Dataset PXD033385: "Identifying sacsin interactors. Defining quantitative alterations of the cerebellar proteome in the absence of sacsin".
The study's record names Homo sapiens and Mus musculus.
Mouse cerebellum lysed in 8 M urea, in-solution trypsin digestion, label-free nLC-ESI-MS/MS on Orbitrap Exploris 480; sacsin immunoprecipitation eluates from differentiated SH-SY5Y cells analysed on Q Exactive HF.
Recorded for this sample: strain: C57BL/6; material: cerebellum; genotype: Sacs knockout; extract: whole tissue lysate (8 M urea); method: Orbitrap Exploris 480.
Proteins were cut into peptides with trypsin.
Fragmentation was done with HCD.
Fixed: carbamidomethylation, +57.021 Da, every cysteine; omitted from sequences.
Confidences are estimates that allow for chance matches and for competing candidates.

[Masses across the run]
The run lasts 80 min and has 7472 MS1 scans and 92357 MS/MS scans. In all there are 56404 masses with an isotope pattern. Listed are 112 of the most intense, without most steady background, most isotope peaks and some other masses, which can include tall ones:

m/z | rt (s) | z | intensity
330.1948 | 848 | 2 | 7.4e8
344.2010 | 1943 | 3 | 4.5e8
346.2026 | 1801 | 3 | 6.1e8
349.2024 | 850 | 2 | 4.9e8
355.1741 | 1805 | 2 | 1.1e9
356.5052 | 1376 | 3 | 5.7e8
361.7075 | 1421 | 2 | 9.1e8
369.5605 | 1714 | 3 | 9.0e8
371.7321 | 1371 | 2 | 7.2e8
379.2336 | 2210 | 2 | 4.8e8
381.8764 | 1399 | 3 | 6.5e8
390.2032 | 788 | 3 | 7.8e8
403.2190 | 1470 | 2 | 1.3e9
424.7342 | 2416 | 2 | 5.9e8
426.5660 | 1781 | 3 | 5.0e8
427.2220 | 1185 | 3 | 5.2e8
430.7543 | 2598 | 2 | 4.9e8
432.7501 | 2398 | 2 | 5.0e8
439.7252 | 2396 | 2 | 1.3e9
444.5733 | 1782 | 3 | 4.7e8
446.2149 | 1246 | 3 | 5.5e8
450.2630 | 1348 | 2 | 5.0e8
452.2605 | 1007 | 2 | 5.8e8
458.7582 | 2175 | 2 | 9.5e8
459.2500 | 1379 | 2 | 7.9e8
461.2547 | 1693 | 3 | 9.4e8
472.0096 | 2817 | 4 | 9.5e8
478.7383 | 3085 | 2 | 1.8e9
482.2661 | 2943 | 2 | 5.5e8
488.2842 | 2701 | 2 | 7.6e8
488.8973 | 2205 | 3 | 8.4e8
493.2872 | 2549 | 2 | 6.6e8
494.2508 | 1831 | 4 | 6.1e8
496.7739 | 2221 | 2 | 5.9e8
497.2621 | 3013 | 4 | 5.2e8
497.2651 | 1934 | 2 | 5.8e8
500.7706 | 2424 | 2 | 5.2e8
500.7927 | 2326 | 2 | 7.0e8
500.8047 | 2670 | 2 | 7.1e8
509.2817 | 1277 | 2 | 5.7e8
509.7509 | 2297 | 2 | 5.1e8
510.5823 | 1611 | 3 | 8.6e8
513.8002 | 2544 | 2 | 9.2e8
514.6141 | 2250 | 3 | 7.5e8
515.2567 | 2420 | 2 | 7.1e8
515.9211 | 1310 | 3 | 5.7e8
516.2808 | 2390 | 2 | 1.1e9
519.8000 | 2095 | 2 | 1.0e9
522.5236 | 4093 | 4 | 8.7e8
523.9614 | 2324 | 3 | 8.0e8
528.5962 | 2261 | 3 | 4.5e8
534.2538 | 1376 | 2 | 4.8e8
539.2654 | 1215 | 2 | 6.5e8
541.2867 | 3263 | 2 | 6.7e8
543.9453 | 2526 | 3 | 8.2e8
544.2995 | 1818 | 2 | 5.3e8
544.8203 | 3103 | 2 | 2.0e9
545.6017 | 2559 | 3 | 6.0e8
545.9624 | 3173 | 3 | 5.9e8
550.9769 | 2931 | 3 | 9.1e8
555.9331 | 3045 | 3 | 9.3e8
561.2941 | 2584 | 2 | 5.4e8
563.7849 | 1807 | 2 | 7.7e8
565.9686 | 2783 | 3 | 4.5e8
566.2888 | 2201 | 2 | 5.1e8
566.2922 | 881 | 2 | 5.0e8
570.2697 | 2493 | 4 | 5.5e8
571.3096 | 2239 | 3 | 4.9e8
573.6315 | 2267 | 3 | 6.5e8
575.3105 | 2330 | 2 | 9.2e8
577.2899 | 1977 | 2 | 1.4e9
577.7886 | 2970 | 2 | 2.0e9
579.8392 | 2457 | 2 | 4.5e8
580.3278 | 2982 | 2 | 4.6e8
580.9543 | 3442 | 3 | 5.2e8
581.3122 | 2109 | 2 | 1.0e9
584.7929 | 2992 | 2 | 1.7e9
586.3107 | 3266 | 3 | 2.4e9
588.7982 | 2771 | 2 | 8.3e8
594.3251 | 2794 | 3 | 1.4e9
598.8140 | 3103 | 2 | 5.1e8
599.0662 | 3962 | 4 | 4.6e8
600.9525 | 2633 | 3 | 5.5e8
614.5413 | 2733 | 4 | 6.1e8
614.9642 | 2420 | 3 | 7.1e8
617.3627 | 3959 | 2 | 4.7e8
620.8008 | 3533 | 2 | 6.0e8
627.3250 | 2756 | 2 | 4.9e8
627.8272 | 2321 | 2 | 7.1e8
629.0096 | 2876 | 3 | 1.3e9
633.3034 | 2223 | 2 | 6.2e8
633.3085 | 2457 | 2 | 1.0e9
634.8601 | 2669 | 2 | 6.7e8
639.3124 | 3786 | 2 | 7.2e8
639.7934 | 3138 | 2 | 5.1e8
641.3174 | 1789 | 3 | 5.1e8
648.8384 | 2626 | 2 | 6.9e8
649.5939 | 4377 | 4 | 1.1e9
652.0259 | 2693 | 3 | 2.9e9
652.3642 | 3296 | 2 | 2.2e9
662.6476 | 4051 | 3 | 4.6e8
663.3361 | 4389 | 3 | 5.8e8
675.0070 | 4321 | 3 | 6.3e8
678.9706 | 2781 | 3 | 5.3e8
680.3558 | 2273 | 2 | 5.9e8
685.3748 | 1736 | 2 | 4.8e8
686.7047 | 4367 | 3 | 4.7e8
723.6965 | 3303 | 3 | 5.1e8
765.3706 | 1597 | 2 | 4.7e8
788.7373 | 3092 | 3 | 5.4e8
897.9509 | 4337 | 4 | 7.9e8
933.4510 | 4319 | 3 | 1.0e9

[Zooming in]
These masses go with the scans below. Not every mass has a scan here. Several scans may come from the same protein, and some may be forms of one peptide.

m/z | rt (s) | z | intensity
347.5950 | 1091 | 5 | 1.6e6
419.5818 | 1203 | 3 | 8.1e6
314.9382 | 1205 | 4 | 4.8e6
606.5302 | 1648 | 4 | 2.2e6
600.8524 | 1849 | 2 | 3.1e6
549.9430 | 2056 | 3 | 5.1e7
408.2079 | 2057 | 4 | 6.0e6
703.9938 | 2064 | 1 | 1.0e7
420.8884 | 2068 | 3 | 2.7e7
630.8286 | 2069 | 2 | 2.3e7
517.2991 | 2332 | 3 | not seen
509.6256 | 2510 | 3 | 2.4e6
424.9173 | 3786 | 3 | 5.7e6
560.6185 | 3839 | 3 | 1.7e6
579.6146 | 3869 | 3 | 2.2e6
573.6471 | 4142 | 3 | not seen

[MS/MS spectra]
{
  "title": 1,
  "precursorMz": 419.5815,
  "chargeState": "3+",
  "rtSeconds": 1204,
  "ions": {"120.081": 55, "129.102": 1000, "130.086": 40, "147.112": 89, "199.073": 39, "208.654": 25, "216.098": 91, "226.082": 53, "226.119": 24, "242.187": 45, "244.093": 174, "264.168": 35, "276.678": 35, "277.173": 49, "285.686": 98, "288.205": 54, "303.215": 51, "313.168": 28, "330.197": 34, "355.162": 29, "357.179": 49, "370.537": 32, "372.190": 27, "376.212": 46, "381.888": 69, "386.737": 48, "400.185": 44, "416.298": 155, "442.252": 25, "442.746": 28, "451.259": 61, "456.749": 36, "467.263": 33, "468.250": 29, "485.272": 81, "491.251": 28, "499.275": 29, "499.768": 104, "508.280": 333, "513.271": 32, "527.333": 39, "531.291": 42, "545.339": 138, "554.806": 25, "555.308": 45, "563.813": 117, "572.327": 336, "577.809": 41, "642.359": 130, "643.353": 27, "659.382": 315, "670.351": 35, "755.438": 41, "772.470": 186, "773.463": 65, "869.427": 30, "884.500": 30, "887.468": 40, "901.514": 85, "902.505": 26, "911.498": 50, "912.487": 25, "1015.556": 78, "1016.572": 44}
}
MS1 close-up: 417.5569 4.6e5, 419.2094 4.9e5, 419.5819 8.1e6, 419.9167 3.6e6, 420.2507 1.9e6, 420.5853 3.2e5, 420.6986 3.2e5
Assigned peaks: y1-H2O = 129.10 | y9++ = 572.33 | y8++ = 508.28 | y5 = 659.38 | y6 = 772.47 | NE internal = 244.09 | y3 = 416.30 | y4 = 545.34 | y5-NH3 = 642.36 | y9-NH3++ = 563.81 | y8-NH3++ = 499.77 | NE-CO internal = 216.10 | y1 = 147.11 | y7 = 901.51 | b4 = 485.27 | y8 = 1015.56 | y9+++ = 381.89 | y7++ = 451.26 | NE-H2O internal = 226.08 | y2 = 303.22 | NEL internal = 357.18 | y6++ = 386.74 | b2 = 242.19 | y6-NH3 = 755.44 | y1-NH3 = 130.09 | y4-H2O = 527.33 | y4-H2O++ = 264.17 | y5++ = 330.20 | b4-H2O = 467.26 | y8-H2O++ = 499.28 | b4-NH3 = 468.25 | y7-NH3++ = 442.75 | KNE internal = 372.19 | y3++ = 208.65 | y7-H2O++ = 442.25
Interpretation: LKNELNELRK (0.99)
From: Unconventional myosin-Va (Myo5a, Q99104)

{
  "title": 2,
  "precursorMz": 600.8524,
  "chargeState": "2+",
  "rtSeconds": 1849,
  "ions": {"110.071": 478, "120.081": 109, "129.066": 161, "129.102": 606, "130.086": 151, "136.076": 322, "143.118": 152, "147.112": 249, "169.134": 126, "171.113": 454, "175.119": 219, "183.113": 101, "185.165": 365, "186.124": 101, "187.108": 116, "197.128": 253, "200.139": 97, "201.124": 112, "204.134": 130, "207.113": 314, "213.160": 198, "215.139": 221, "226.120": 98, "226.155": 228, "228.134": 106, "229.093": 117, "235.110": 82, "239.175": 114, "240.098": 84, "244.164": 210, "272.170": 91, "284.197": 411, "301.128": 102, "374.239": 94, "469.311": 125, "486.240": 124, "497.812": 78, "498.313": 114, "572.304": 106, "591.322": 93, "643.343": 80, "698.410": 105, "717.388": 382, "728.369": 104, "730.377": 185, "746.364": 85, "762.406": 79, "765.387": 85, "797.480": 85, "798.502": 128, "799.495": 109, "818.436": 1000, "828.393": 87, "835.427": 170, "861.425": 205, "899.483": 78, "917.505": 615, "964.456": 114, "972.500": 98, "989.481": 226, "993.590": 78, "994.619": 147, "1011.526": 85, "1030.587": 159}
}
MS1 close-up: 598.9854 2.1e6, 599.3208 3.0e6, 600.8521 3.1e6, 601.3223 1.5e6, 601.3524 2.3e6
Assigned peaks: y9 = 818.44 | y10 = 917.51 | y1-H2O = 129.10 | b2 = 171.11 | b3 = 284.20 | y8 = 717.39 | y1 = 147.11 | y11 = 1030.59 | a2 = 143.12 | y1-NH3 = 130.09 | y2 = 204.13 | y2-NH3 = 187.11 | y6-NH3 = 572.30 | GIG internal = 228.13 | y2-H2O = 186.12 | y4 = 374.24 | y7-NH3 = 643.34
Interpretation: VAIVTGANTGIGK (0.99)
From: Retinol dehydrogenase 11 (Rdh11, Q9QYF1)

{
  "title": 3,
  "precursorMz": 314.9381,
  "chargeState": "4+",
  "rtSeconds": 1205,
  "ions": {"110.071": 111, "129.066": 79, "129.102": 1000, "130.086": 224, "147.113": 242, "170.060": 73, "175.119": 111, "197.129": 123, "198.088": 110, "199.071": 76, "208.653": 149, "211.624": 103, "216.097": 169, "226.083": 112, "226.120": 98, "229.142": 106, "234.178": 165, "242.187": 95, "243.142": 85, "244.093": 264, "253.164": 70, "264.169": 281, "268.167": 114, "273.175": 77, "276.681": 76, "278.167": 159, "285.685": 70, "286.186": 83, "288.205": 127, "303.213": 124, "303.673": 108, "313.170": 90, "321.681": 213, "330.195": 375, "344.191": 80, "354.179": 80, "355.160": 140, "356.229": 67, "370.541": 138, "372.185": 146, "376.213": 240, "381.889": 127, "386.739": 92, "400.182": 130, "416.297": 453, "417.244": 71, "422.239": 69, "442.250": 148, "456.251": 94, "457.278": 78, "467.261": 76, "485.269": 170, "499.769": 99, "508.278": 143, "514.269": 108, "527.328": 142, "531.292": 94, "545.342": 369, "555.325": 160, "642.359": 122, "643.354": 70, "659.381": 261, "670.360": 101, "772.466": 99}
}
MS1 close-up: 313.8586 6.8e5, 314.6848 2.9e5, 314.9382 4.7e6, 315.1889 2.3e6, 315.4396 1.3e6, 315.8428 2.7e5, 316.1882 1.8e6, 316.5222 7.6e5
Same neutral mass as scan 1, at another charge and at about the same time. Shared peaks include scan 1's y3++, y4, y5, y5++, y6, y6++, y8++ and y9+++.
Assigned peaks: y1-H2O = 129.10 | y3 = 416.30 | y5++ = 330.20 | y4 = 545.34 | y4-H2O++ = 264.17 | NE internal = 244.09 | y5 = 659.38 | y1 = 147.11 | y1-NH3 = 130.09 | y5-NH3++ = 321.68 | b4 = 485.27 | NE-CO internal = 216.10 | y3++ = 208.65 | y7-H2O++ = 442.25 | KNE internal = 372.19 | y8++ = 508.28 | y4-H2O = 527.33 | y9+++ = 381.89 | y2 = 303.21 | y5-NH3 = 642.36 | NE-H2O internal = 226.08 | y6 = 772.47 | y8-NH3++ = 499.77 | b2 = 242.19 | y6++ = 386.74 | b4++ = 243.14 | y2-NH3 = 286.19 | KNE-H2O internal = 354.18 | a4 = 457.28 | y4++ = 273.18 | b4-H2O = 467.26 | b3 = 356.23
Interpretation: LKNELNELRK (0.99)
From: Unconventional myosin-Va (Myo5a, Q99104)

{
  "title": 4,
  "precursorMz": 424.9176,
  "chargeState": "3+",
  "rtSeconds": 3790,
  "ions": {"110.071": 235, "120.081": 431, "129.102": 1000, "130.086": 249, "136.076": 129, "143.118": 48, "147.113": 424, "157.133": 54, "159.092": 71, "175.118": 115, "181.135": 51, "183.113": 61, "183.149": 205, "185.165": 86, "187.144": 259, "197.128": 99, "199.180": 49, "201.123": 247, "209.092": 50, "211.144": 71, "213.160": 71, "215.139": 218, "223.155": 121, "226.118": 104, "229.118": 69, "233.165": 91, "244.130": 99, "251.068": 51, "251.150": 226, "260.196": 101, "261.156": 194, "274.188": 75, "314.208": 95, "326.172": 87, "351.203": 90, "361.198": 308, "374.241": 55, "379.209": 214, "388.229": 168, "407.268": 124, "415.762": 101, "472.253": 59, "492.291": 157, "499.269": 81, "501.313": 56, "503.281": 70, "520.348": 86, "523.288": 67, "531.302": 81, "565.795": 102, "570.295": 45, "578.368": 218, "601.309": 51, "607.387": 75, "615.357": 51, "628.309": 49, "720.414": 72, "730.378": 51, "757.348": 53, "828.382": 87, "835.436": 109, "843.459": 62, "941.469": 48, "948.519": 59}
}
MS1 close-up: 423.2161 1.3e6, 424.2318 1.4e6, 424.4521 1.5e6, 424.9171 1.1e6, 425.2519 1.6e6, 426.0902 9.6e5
Assigned peaks: y1-H2O = 129.10 | imm F = 120.08 | y1 = 147.11 | y6-NH3++ = 361.20 | y1-NH3 = 130.09 | y3 = 407.27 | y7 = 835.44 | y2 = 260.20 | y4 = 520.35 | y6-H2O = 720.41 | b2-NH3 = 211.14 | y9++ = 523.29 | y8 = 948.52 | LFL internal = 374.24
Interpretation: KVPLD(-h2o)MSLFLK (0.50) or KVPLDMS(-h2o)LFLK (0.35) or something else (0.15)
The site of the modification is ambiguous.
From: Unconventional myosin-Va (Myo5a, Q99104)

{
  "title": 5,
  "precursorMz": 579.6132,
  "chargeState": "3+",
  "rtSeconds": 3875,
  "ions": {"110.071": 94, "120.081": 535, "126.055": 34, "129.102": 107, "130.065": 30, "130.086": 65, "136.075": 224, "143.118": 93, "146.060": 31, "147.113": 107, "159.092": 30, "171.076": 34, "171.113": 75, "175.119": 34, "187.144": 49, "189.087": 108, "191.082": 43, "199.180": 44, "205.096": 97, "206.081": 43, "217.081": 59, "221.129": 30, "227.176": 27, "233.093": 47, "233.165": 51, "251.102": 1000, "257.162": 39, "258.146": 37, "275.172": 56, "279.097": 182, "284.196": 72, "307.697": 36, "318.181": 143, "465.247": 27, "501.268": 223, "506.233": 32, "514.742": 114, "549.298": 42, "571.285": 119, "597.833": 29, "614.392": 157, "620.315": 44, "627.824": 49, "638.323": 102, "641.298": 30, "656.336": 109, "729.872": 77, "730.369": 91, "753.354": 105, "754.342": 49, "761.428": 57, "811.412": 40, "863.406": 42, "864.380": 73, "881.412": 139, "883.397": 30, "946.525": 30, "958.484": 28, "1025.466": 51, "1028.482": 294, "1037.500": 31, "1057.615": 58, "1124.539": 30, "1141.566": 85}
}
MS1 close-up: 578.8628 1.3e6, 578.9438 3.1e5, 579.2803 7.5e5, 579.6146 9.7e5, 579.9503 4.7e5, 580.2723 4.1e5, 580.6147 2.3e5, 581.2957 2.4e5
Assigned peaks: a2 = 251.10 | imm F = 120.08 | y8 = 1028.48 | imm Y = 136.08 | y4 = 501.27 | b2 = 279.10 | FGL internal = 318.18 | y7 = 881.41 | y9++ = 571.29 | y8++ = 514.74 | y11++ = 656.34 | y1-H2O = 129.10 | y1 = 147.11 | y6 = 753.35 | y5 = 638.32 | FG internal = 205.10 | imm H = 110.07 | GL-CO internal = 143.12 | y12++ iso1 = 730.37 | y9 = 1141.57 | y12++ = 729.87 | GL internal = 171.11 | y7-NH3 = 864.38 | GLL internal = 284.20 | y1-NH3 = 130.09 | y2 = 275.17 | y10++ = 627.82 | y5-H2O = 620.32 | LL-CO internal = 199.18 | y7-H2O = 863.41 | y13++ = 811.41 | y2-H2O = 257.16 | y2-NH3 = 258.15 | y8-NH3++ = 506.23 | y9-NH3 = 1124.54 | LL internal = 227.18
Interpretation: DYFGLLFQDHPEQK (0.99)
From: Band 4.1-like protein 2 (Epb41l2, O70318)

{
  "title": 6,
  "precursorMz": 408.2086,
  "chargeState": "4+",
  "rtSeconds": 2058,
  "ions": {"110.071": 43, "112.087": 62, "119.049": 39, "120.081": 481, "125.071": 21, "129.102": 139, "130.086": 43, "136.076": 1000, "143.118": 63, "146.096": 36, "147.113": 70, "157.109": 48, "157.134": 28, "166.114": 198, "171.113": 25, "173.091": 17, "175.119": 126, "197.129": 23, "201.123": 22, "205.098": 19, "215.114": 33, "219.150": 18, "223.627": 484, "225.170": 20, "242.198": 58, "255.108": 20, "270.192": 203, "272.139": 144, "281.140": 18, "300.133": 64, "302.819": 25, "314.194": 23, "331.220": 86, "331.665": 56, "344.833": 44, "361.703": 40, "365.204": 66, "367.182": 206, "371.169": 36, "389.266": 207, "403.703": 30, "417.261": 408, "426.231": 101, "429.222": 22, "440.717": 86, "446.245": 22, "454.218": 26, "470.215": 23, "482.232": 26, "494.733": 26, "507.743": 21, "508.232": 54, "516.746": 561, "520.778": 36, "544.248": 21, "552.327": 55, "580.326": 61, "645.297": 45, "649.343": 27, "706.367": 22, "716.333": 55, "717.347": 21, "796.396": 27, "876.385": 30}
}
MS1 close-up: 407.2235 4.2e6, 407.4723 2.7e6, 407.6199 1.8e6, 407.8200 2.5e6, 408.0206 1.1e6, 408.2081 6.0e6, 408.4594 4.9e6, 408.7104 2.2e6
Assigned peaks: imm Y = 136.08 | y9-H2O++ = 516.75 | y3++ = 223.63 | imm F = 120.08 | b3 = 417.26 | a3 = 389.27 | y6++ = 367.18 | b2 = 270.19 | y2++ = 166.11 | y4-H2O++ = 272.14 | y1 = 175.12 | y7++ = 440.72 | y2 = 331.22 | imm R-NH3 = 112.09 | b4 = 580.33 | a2 = 242.20 | y5++ = 331.67 | y6-NH3 = 716.33 | a4 = 552.33 | y1-H2O = 157.11 | y5-NH3 = 645.30 | y3-NH3++ = 215.11 | precursor-H2O++++ = 403.70 | b5-H2O = 649.34 | y8++ = 482.23 | y11+++ = 454.22 | y2-NH3 = 314.19 | y3-NH3 = 429.22 | y3 = 446.25 | y4-NH3 = 544.25 | y4++ = 281.14 | AT internal = 173.09
Interpretation: RLFYST(-h2o)FATDDRR (0.75) or RLFYS(-h2o)TFATDDRR (0.10)
The site of the modification is ambiguous.
From: Enoyl-CoA hydratase, mitochondrial (Echs1, Q8BH95)

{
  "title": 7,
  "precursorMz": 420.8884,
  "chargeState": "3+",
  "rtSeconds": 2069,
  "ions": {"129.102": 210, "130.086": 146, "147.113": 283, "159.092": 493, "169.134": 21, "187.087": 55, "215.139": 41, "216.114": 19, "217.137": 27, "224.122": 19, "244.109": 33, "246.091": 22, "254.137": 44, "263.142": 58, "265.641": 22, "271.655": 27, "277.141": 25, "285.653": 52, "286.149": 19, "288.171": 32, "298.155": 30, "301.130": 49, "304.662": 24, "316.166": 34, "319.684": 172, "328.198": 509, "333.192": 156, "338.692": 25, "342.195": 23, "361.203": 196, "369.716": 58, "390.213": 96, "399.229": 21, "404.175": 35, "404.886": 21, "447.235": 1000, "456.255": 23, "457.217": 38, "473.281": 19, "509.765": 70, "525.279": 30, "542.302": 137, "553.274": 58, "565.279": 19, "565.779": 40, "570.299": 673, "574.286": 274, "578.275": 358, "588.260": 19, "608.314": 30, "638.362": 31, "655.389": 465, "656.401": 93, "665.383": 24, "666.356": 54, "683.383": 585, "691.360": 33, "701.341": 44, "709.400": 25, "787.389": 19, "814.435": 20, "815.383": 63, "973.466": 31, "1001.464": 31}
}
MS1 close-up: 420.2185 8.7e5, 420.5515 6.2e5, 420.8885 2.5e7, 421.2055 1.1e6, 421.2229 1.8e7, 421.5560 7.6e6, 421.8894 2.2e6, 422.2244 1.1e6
Assigned peaks: y4 = 447.24 | b5 = 570.30 | b6 = 683.38 | imm W = 159.09 | a6 = 655.39 | y5 = 578.28 | y1 = 147.11 | y10++ = 574.29 | y1-H2O = 129.10 | y2 = 333.19 | y1-NH3 = 130.09 | a5 = 542.30 | y3 = 390.21 | y9++ = 509.77 | b5-NH3 = 553.27 | b6-NH3 = 666.36 | b5++ = 285.65 | GGW internal = 301.13 | a2 = 215.14 | y10-NH3++ = 565.78 | ERGN internal = 457.22 | y2-NH3 = 316.17 | y6 = 691.36 | GW internal = 244.11 | b5-NH3++ = 277.14 | b4 = 456.26 | b6++ = 342.20 | MGG internal = 246.09 | GW-CO internal = 216.11 | y4++ = 224.12 | y10-H2O++ = 565.28 | ER internal = 286.15
Interpretation: LERGNLMGGWK (0.99)
From: Cerebellin-1 (Cbln1, Q9R171) (or a close relative)

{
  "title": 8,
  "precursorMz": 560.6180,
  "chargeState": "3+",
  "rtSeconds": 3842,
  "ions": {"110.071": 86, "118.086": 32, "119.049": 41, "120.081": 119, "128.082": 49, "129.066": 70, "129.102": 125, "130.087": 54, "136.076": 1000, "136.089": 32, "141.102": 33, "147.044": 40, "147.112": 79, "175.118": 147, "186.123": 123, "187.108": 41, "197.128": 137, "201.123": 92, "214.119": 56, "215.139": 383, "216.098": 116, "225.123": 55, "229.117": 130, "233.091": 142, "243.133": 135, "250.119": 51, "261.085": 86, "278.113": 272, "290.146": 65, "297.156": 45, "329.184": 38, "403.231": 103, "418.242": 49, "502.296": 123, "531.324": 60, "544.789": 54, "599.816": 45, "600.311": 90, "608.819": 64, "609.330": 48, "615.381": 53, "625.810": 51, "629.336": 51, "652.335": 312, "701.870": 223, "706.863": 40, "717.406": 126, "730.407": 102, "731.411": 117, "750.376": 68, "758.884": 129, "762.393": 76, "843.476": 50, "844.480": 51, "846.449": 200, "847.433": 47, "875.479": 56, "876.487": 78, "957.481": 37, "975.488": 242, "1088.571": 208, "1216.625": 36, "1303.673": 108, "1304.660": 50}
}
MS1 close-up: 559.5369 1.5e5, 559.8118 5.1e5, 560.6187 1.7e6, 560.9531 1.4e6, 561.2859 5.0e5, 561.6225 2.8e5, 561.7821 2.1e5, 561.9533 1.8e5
Assigned peaks: imm Y = 136.08 | LE-CO internal = 215.14 | y10++ = 652.34 | b2 = 278.11 | y7 = 975.49 | y11++ = 701.87 | y8 = 1088.57 | y6 = 846.45 | LE internal = 243.13 | y12++ = 758.88 | y5 = 717.41 | y1-H2O = 129.10 | NV-CO internal = 186.12 | SQ internal = 216.10 | y10 = 1303.67 | y9-NH3++ = 600.31 | b2-NH3 = 261.09 | y1 = 147.11 | y12-NH3++ = 750.38 | y9++ = 608.82 | y4 = 531.32 | NV internal = 214.12 | LE-H2O internal = 225.12 | y1-NH3 = 130.09 | y8++ = 544.79 | a2 = 250.12 | y3 = 418.24 | y9-H2O++ = 599.82 | VS internal = 187.11 | SQL internal = 329.18 | y7-H2O = 957.48 | y9 = 1216.63
Interpretation: YNVSQLEEWLRDK (0.99)
From: Unconventional myosin-Va (Myo5a, Q99104)

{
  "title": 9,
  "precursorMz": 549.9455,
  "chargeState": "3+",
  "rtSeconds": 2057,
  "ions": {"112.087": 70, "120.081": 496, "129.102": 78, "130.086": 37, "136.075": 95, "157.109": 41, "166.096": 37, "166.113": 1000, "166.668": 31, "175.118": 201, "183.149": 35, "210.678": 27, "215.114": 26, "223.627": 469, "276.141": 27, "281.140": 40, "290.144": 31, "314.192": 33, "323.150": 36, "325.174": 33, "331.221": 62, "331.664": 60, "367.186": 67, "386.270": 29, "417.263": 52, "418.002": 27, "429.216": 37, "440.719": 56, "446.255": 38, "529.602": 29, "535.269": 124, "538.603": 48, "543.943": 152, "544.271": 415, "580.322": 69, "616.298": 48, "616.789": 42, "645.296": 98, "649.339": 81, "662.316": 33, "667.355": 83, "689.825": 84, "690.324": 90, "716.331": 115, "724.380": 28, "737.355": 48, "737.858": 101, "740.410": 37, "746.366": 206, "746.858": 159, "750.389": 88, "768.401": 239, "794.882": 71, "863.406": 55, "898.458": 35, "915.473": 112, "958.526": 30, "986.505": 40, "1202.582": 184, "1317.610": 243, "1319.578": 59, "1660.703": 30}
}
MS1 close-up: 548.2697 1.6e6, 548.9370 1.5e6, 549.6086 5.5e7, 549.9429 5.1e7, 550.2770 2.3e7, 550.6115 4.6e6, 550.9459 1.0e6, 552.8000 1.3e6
Assigned peaks: y2++ = 166.11 | imm F = 120.08 | y3++ = 223.63 | precursor-NH3+++ = 544.27 | b11 = 1317.61 | b6 = 768.40 | y12++ = 746.37 | y1 = 175.12 | b10 = 1202.58 | precursor-H2O+++ = 543.94 | b9-H2O++ = 535.27 | y6-NH3 = 716.33 | b7 = 915.47 | y12-NH3++ = 737.86 | y5-NH3 = 645.30 | imm Y = 136.08 | y11++ iso1 = 690.32 | b6-H2O = 750.39 | y11++ = 689.83 | b5 = 667.36 | b5-H2O = 649.34 | imm R-NH3 = 112.09 | b4 = 580.32 | y6++ = 367.19 | y2 = 331.22 | y5++ = 331.66 | y7++ = 440.72 | y7-NH3 = 863.41 | b3 = 417.26 | b12++ = 737.36 | y10++ = 616.30 | y1-H2O = 157.11 | b8 = 986.51 | y4++ = 281.14 | y3-NH3 = 429.22 | a6 = 740.41 | y5-NH3++ = 323.15 | b7-NH3 = 898.46 | y2-NH3 = 314.19 | b5-H2O++ = 325.17 | y5 = 662.32 | y3-NH3++ = 215.11
Interpretation: RLFYSTFATDDRR (0.99)
From: Enoyl-CoA hydratase, mitochondrial (Echs1, Q8BH95)

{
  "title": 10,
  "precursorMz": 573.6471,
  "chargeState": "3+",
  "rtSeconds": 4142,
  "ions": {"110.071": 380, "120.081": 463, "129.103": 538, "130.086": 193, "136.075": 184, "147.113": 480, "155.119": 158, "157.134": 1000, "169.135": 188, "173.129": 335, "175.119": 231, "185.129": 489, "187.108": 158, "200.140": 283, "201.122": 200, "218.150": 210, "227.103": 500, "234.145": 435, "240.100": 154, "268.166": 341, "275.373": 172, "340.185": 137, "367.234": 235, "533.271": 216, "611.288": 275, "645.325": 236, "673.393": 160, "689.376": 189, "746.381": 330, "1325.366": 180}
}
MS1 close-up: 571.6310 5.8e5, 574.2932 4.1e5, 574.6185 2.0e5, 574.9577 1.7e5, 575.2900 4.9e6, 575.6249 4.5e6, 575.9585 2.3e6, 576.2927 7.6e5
Assigned peaks: none made
Interpretation: no confident match

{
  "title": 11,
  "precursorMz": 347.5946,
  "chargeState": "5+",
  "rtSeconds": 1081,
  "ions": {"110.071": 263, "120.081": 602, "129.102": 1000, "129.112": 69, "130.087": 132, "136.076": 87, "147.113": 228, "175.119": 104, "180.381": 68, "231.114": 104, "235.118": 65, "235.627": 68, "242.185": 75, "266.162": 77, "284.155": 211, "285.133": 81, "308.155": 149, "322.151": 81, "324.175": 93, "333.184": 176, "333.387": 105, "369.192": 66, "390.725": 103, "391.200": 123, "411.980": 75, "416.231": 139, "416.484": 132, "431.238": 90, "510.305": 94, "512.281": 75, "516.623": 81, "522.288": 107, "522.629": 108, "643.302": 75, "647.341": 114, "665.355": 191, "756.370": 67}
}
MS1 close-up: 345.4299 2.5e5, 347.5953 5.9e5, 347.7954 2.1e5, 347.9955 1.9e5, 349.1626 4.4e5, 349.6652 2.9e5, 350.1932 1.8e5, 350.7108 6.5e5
Assigned peaks: none made
Interpretation: unknown

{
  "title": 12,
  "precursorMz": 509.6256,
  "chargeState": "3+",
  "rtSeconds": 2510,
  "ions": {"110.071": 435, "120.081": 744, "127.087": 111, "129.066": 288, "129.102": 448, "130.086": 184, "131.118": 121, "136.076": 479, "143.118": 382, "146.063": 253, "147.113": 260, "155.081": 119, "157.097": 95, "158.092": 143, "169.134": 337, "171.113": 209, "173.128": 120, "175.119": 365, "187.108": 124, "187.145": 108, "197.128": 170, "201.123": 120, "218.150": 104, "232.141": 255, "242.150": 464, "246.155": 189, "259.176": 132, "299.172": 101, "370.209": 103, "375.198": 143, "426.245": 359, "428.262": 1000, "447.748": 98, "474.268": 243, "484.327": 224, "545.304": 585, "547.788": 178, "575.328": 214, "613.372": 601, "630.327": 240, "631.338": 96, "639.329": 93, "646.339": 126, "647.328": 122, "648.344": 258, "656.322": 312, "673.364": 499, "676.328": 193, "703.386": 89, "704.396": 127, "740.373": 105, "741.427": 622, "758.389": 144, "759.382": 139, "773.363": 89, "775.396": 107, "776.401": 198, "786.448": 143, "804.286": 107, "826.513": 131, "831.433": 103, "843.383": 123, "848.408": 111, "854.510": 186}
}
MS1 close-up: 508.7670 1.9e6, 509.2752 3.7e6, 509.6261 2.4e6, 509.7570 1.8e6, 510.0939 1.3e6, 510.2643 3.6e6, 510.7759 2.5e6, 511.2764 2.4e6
Assigned peaks: b6 = 741.43 | b5 = 613.37 | y5 = 545.30 | y6 = 673.36 | y1 = 175.12 | y4 = 474.27 | b4 = 484.33 | y2 = 246.16 | b7 = 854.51 | y3 = 375.20 | y7 = 786.45 | y1-NH3 = 158.09 | a7 = 826.51 | b2-NH3++ = 127.09 | QLQ internal = 370.21 | QAV internal = 299.17
Interpretation: RLTLEQLQAVEAR (0.99)
From: U8 snoRNA-decapping enzyme (Nudt16, Q6P3D0)

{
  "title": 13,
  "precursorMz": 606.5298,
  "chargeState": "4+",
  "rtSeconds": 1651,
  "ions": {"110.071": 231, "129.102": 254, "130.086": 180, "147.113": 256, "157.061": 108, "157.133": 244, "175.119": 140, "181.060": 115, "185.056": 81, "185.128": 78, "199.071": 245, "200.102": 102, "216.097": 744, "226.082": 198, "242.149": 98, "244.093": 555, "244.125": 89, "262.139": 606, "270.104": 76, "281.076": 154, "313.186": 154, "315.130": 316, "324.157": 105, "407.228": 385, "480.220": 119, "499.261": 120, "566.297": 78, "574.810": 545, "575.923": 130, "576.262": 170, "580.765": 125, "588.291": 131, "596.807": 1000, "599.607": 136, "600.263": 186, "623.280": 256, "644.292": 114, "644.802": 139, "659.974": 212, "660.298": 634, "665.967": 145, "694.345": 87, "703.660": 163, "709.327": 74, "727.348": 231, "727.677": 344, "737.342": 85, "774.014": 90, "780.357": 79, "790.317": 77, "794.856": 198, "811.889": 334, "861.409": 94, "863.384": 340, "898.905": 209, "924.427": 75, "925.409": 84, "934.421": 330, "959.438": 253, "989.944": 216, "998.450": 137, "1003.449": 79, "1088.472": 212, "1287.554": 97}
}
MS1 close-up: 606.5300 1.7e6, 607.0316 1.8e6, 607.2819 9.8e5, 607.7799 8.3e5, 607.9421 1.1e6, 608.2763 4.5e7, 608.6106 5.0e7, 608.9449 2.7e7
Assigned peaks: a2 = 216.10 | y2 = 262.14 | b2 = 244.09 | y20+++ iso1 = 727.68 | y15++ = 863.38 | y17++ = 934.42 | b3 = 315.13 | y1 = 147.11 | y17+++ = 623.28 | y1-H2O = 129.10 | y8 = 959.44 | AI-CO internal = 157.13 | imm H = 110.07 | y20+++ = 727.35 | y18-NH3++ = 989.94 | y9 = 1088.47 | y16++ = 898.91 | b2-H2O = 226.08 | y14++ = 794.86 | y10-NH3++ = 600.26 | y1-NH3 = 130.09 | y15+++ iso1 = 576.26 | y19+++ = 703.66 | AIQ internal = 313.19 | y18+++ = 665.97 | y18++ = 998.45 | y16+++ = 599.61 | y15+++ = 575.92 | y8++ = 480.22 | y11++ = 644.29 | QA internal = 200.10 | IQ internal = 242.15 | y11 = 1287.55 | y2-H2O = 244.13 | y13++ = 737.34 | y17-H2O++ = 925.41 | AI internal = 185.13
Interpretation: NEAIQAAHDSVAQEGQCRVD(-h2o)DK (0.80) or NEAIQAAHDSVAQEGQCRVDD(-h2o)K (0.05) or something else (0.15)
The site of the modification is ambiguous.
From: Ubiquitin carboxyl-terminal hydrolase isozyme L1 (Uchl1, Q9R0P9)

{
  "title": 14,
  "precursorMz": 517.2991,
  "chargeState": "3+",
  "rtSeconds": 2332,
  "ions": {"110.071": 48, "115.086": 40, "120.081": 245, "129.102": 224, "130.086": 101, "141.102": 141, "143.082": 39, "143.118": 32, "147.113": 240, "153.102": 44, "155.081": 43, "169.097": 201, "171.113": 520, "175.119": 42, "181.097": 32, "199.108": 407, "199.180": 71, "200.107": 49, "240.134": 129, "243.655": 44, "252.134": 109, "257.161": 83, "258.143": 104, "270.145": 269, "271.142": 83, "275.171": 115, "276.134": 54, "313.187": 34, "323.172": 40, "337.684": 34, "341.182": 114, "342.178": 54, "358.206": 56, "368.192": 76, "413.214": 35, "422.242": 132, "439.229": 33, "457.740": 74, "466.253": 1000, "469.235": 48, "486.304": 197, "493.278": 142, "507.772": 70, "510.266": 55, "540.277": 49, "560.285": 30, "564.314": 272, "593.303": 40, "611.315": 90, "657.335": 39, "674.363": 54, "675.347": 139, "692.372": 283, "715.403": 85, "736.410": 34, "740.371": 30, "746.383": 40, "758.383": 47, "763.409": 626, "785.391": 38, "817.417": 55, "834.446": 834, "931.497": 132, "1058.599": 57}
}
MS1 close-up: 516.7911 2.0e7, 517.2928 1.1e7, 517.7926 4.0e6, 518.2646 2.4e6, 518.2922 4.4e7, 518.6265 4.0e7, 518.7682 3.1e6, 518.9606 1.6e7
Assigned peaks: imm F = 120.08 | y4 = 486.30 | y6 = 715.40 | a2 = 199.18 | y9 = 1058.60 | y6++ = 358.21 | imm H = 110.07 | y4++ = 243.66 | y1 = 175.12 | b6 = 736.41
Interpretation: LLQHPFVTQPLTR (0.90)
From: Mitogen-activated protein kinase kinase kinase kinase 3 (Map4k3, Q99JP0)

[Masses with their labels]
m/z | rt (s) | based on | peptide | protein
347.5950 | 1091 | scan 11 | unknown | -
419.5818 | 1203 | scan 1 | LKNELNELRK | Myo5a
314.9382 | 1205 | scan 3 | LKNELNELRK | Myo5a
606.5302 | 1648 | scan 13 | NEAIQAAHDSVAQEGQCRVD(-h2o)DK (site uncertain) | Uchl1
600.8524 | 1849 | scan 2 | VAIVTGANTGIGK | Rdh11
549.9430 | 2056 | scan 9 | RLFYSTFATDDRR | Echs1
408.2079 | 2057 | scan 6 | RLFYST(-h2o)FATDDRR (site uncertain) | Echs1
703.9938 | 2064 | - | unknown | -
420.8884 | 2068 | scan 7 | LERGNLMGGWK | Cbln1 (or a close relative)
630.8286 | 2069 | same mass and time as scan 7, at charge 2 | LERGNLMGGWK | Cbln1 (or a close relative)
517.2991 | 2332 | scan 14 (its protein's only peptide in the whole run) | LLQHPFVTQPLTR | Map4k3 (rests on one peptide)
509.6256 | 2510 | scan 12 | RLTLEQLQAVEAR | Nudt16
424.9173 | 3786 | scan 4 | KVPLD(-h2o)MSLFLK (site uncertain) | Myo5a
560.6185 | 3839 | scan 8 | YNVSQLEEWLRDK | Myo5a
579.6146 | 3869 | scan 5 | DYFGLLFQDHPEQK | Epb41l2
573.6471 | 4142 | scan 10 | unknown | -

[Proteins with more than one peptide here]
- Scans 1, 3, 4 and 8: 3 peptides of Unconventional myosin-Va (Myo5a, Q99104). These scans cover residues 1147-1157, 1218-1227 and 1719-1731 of its 1853 residues.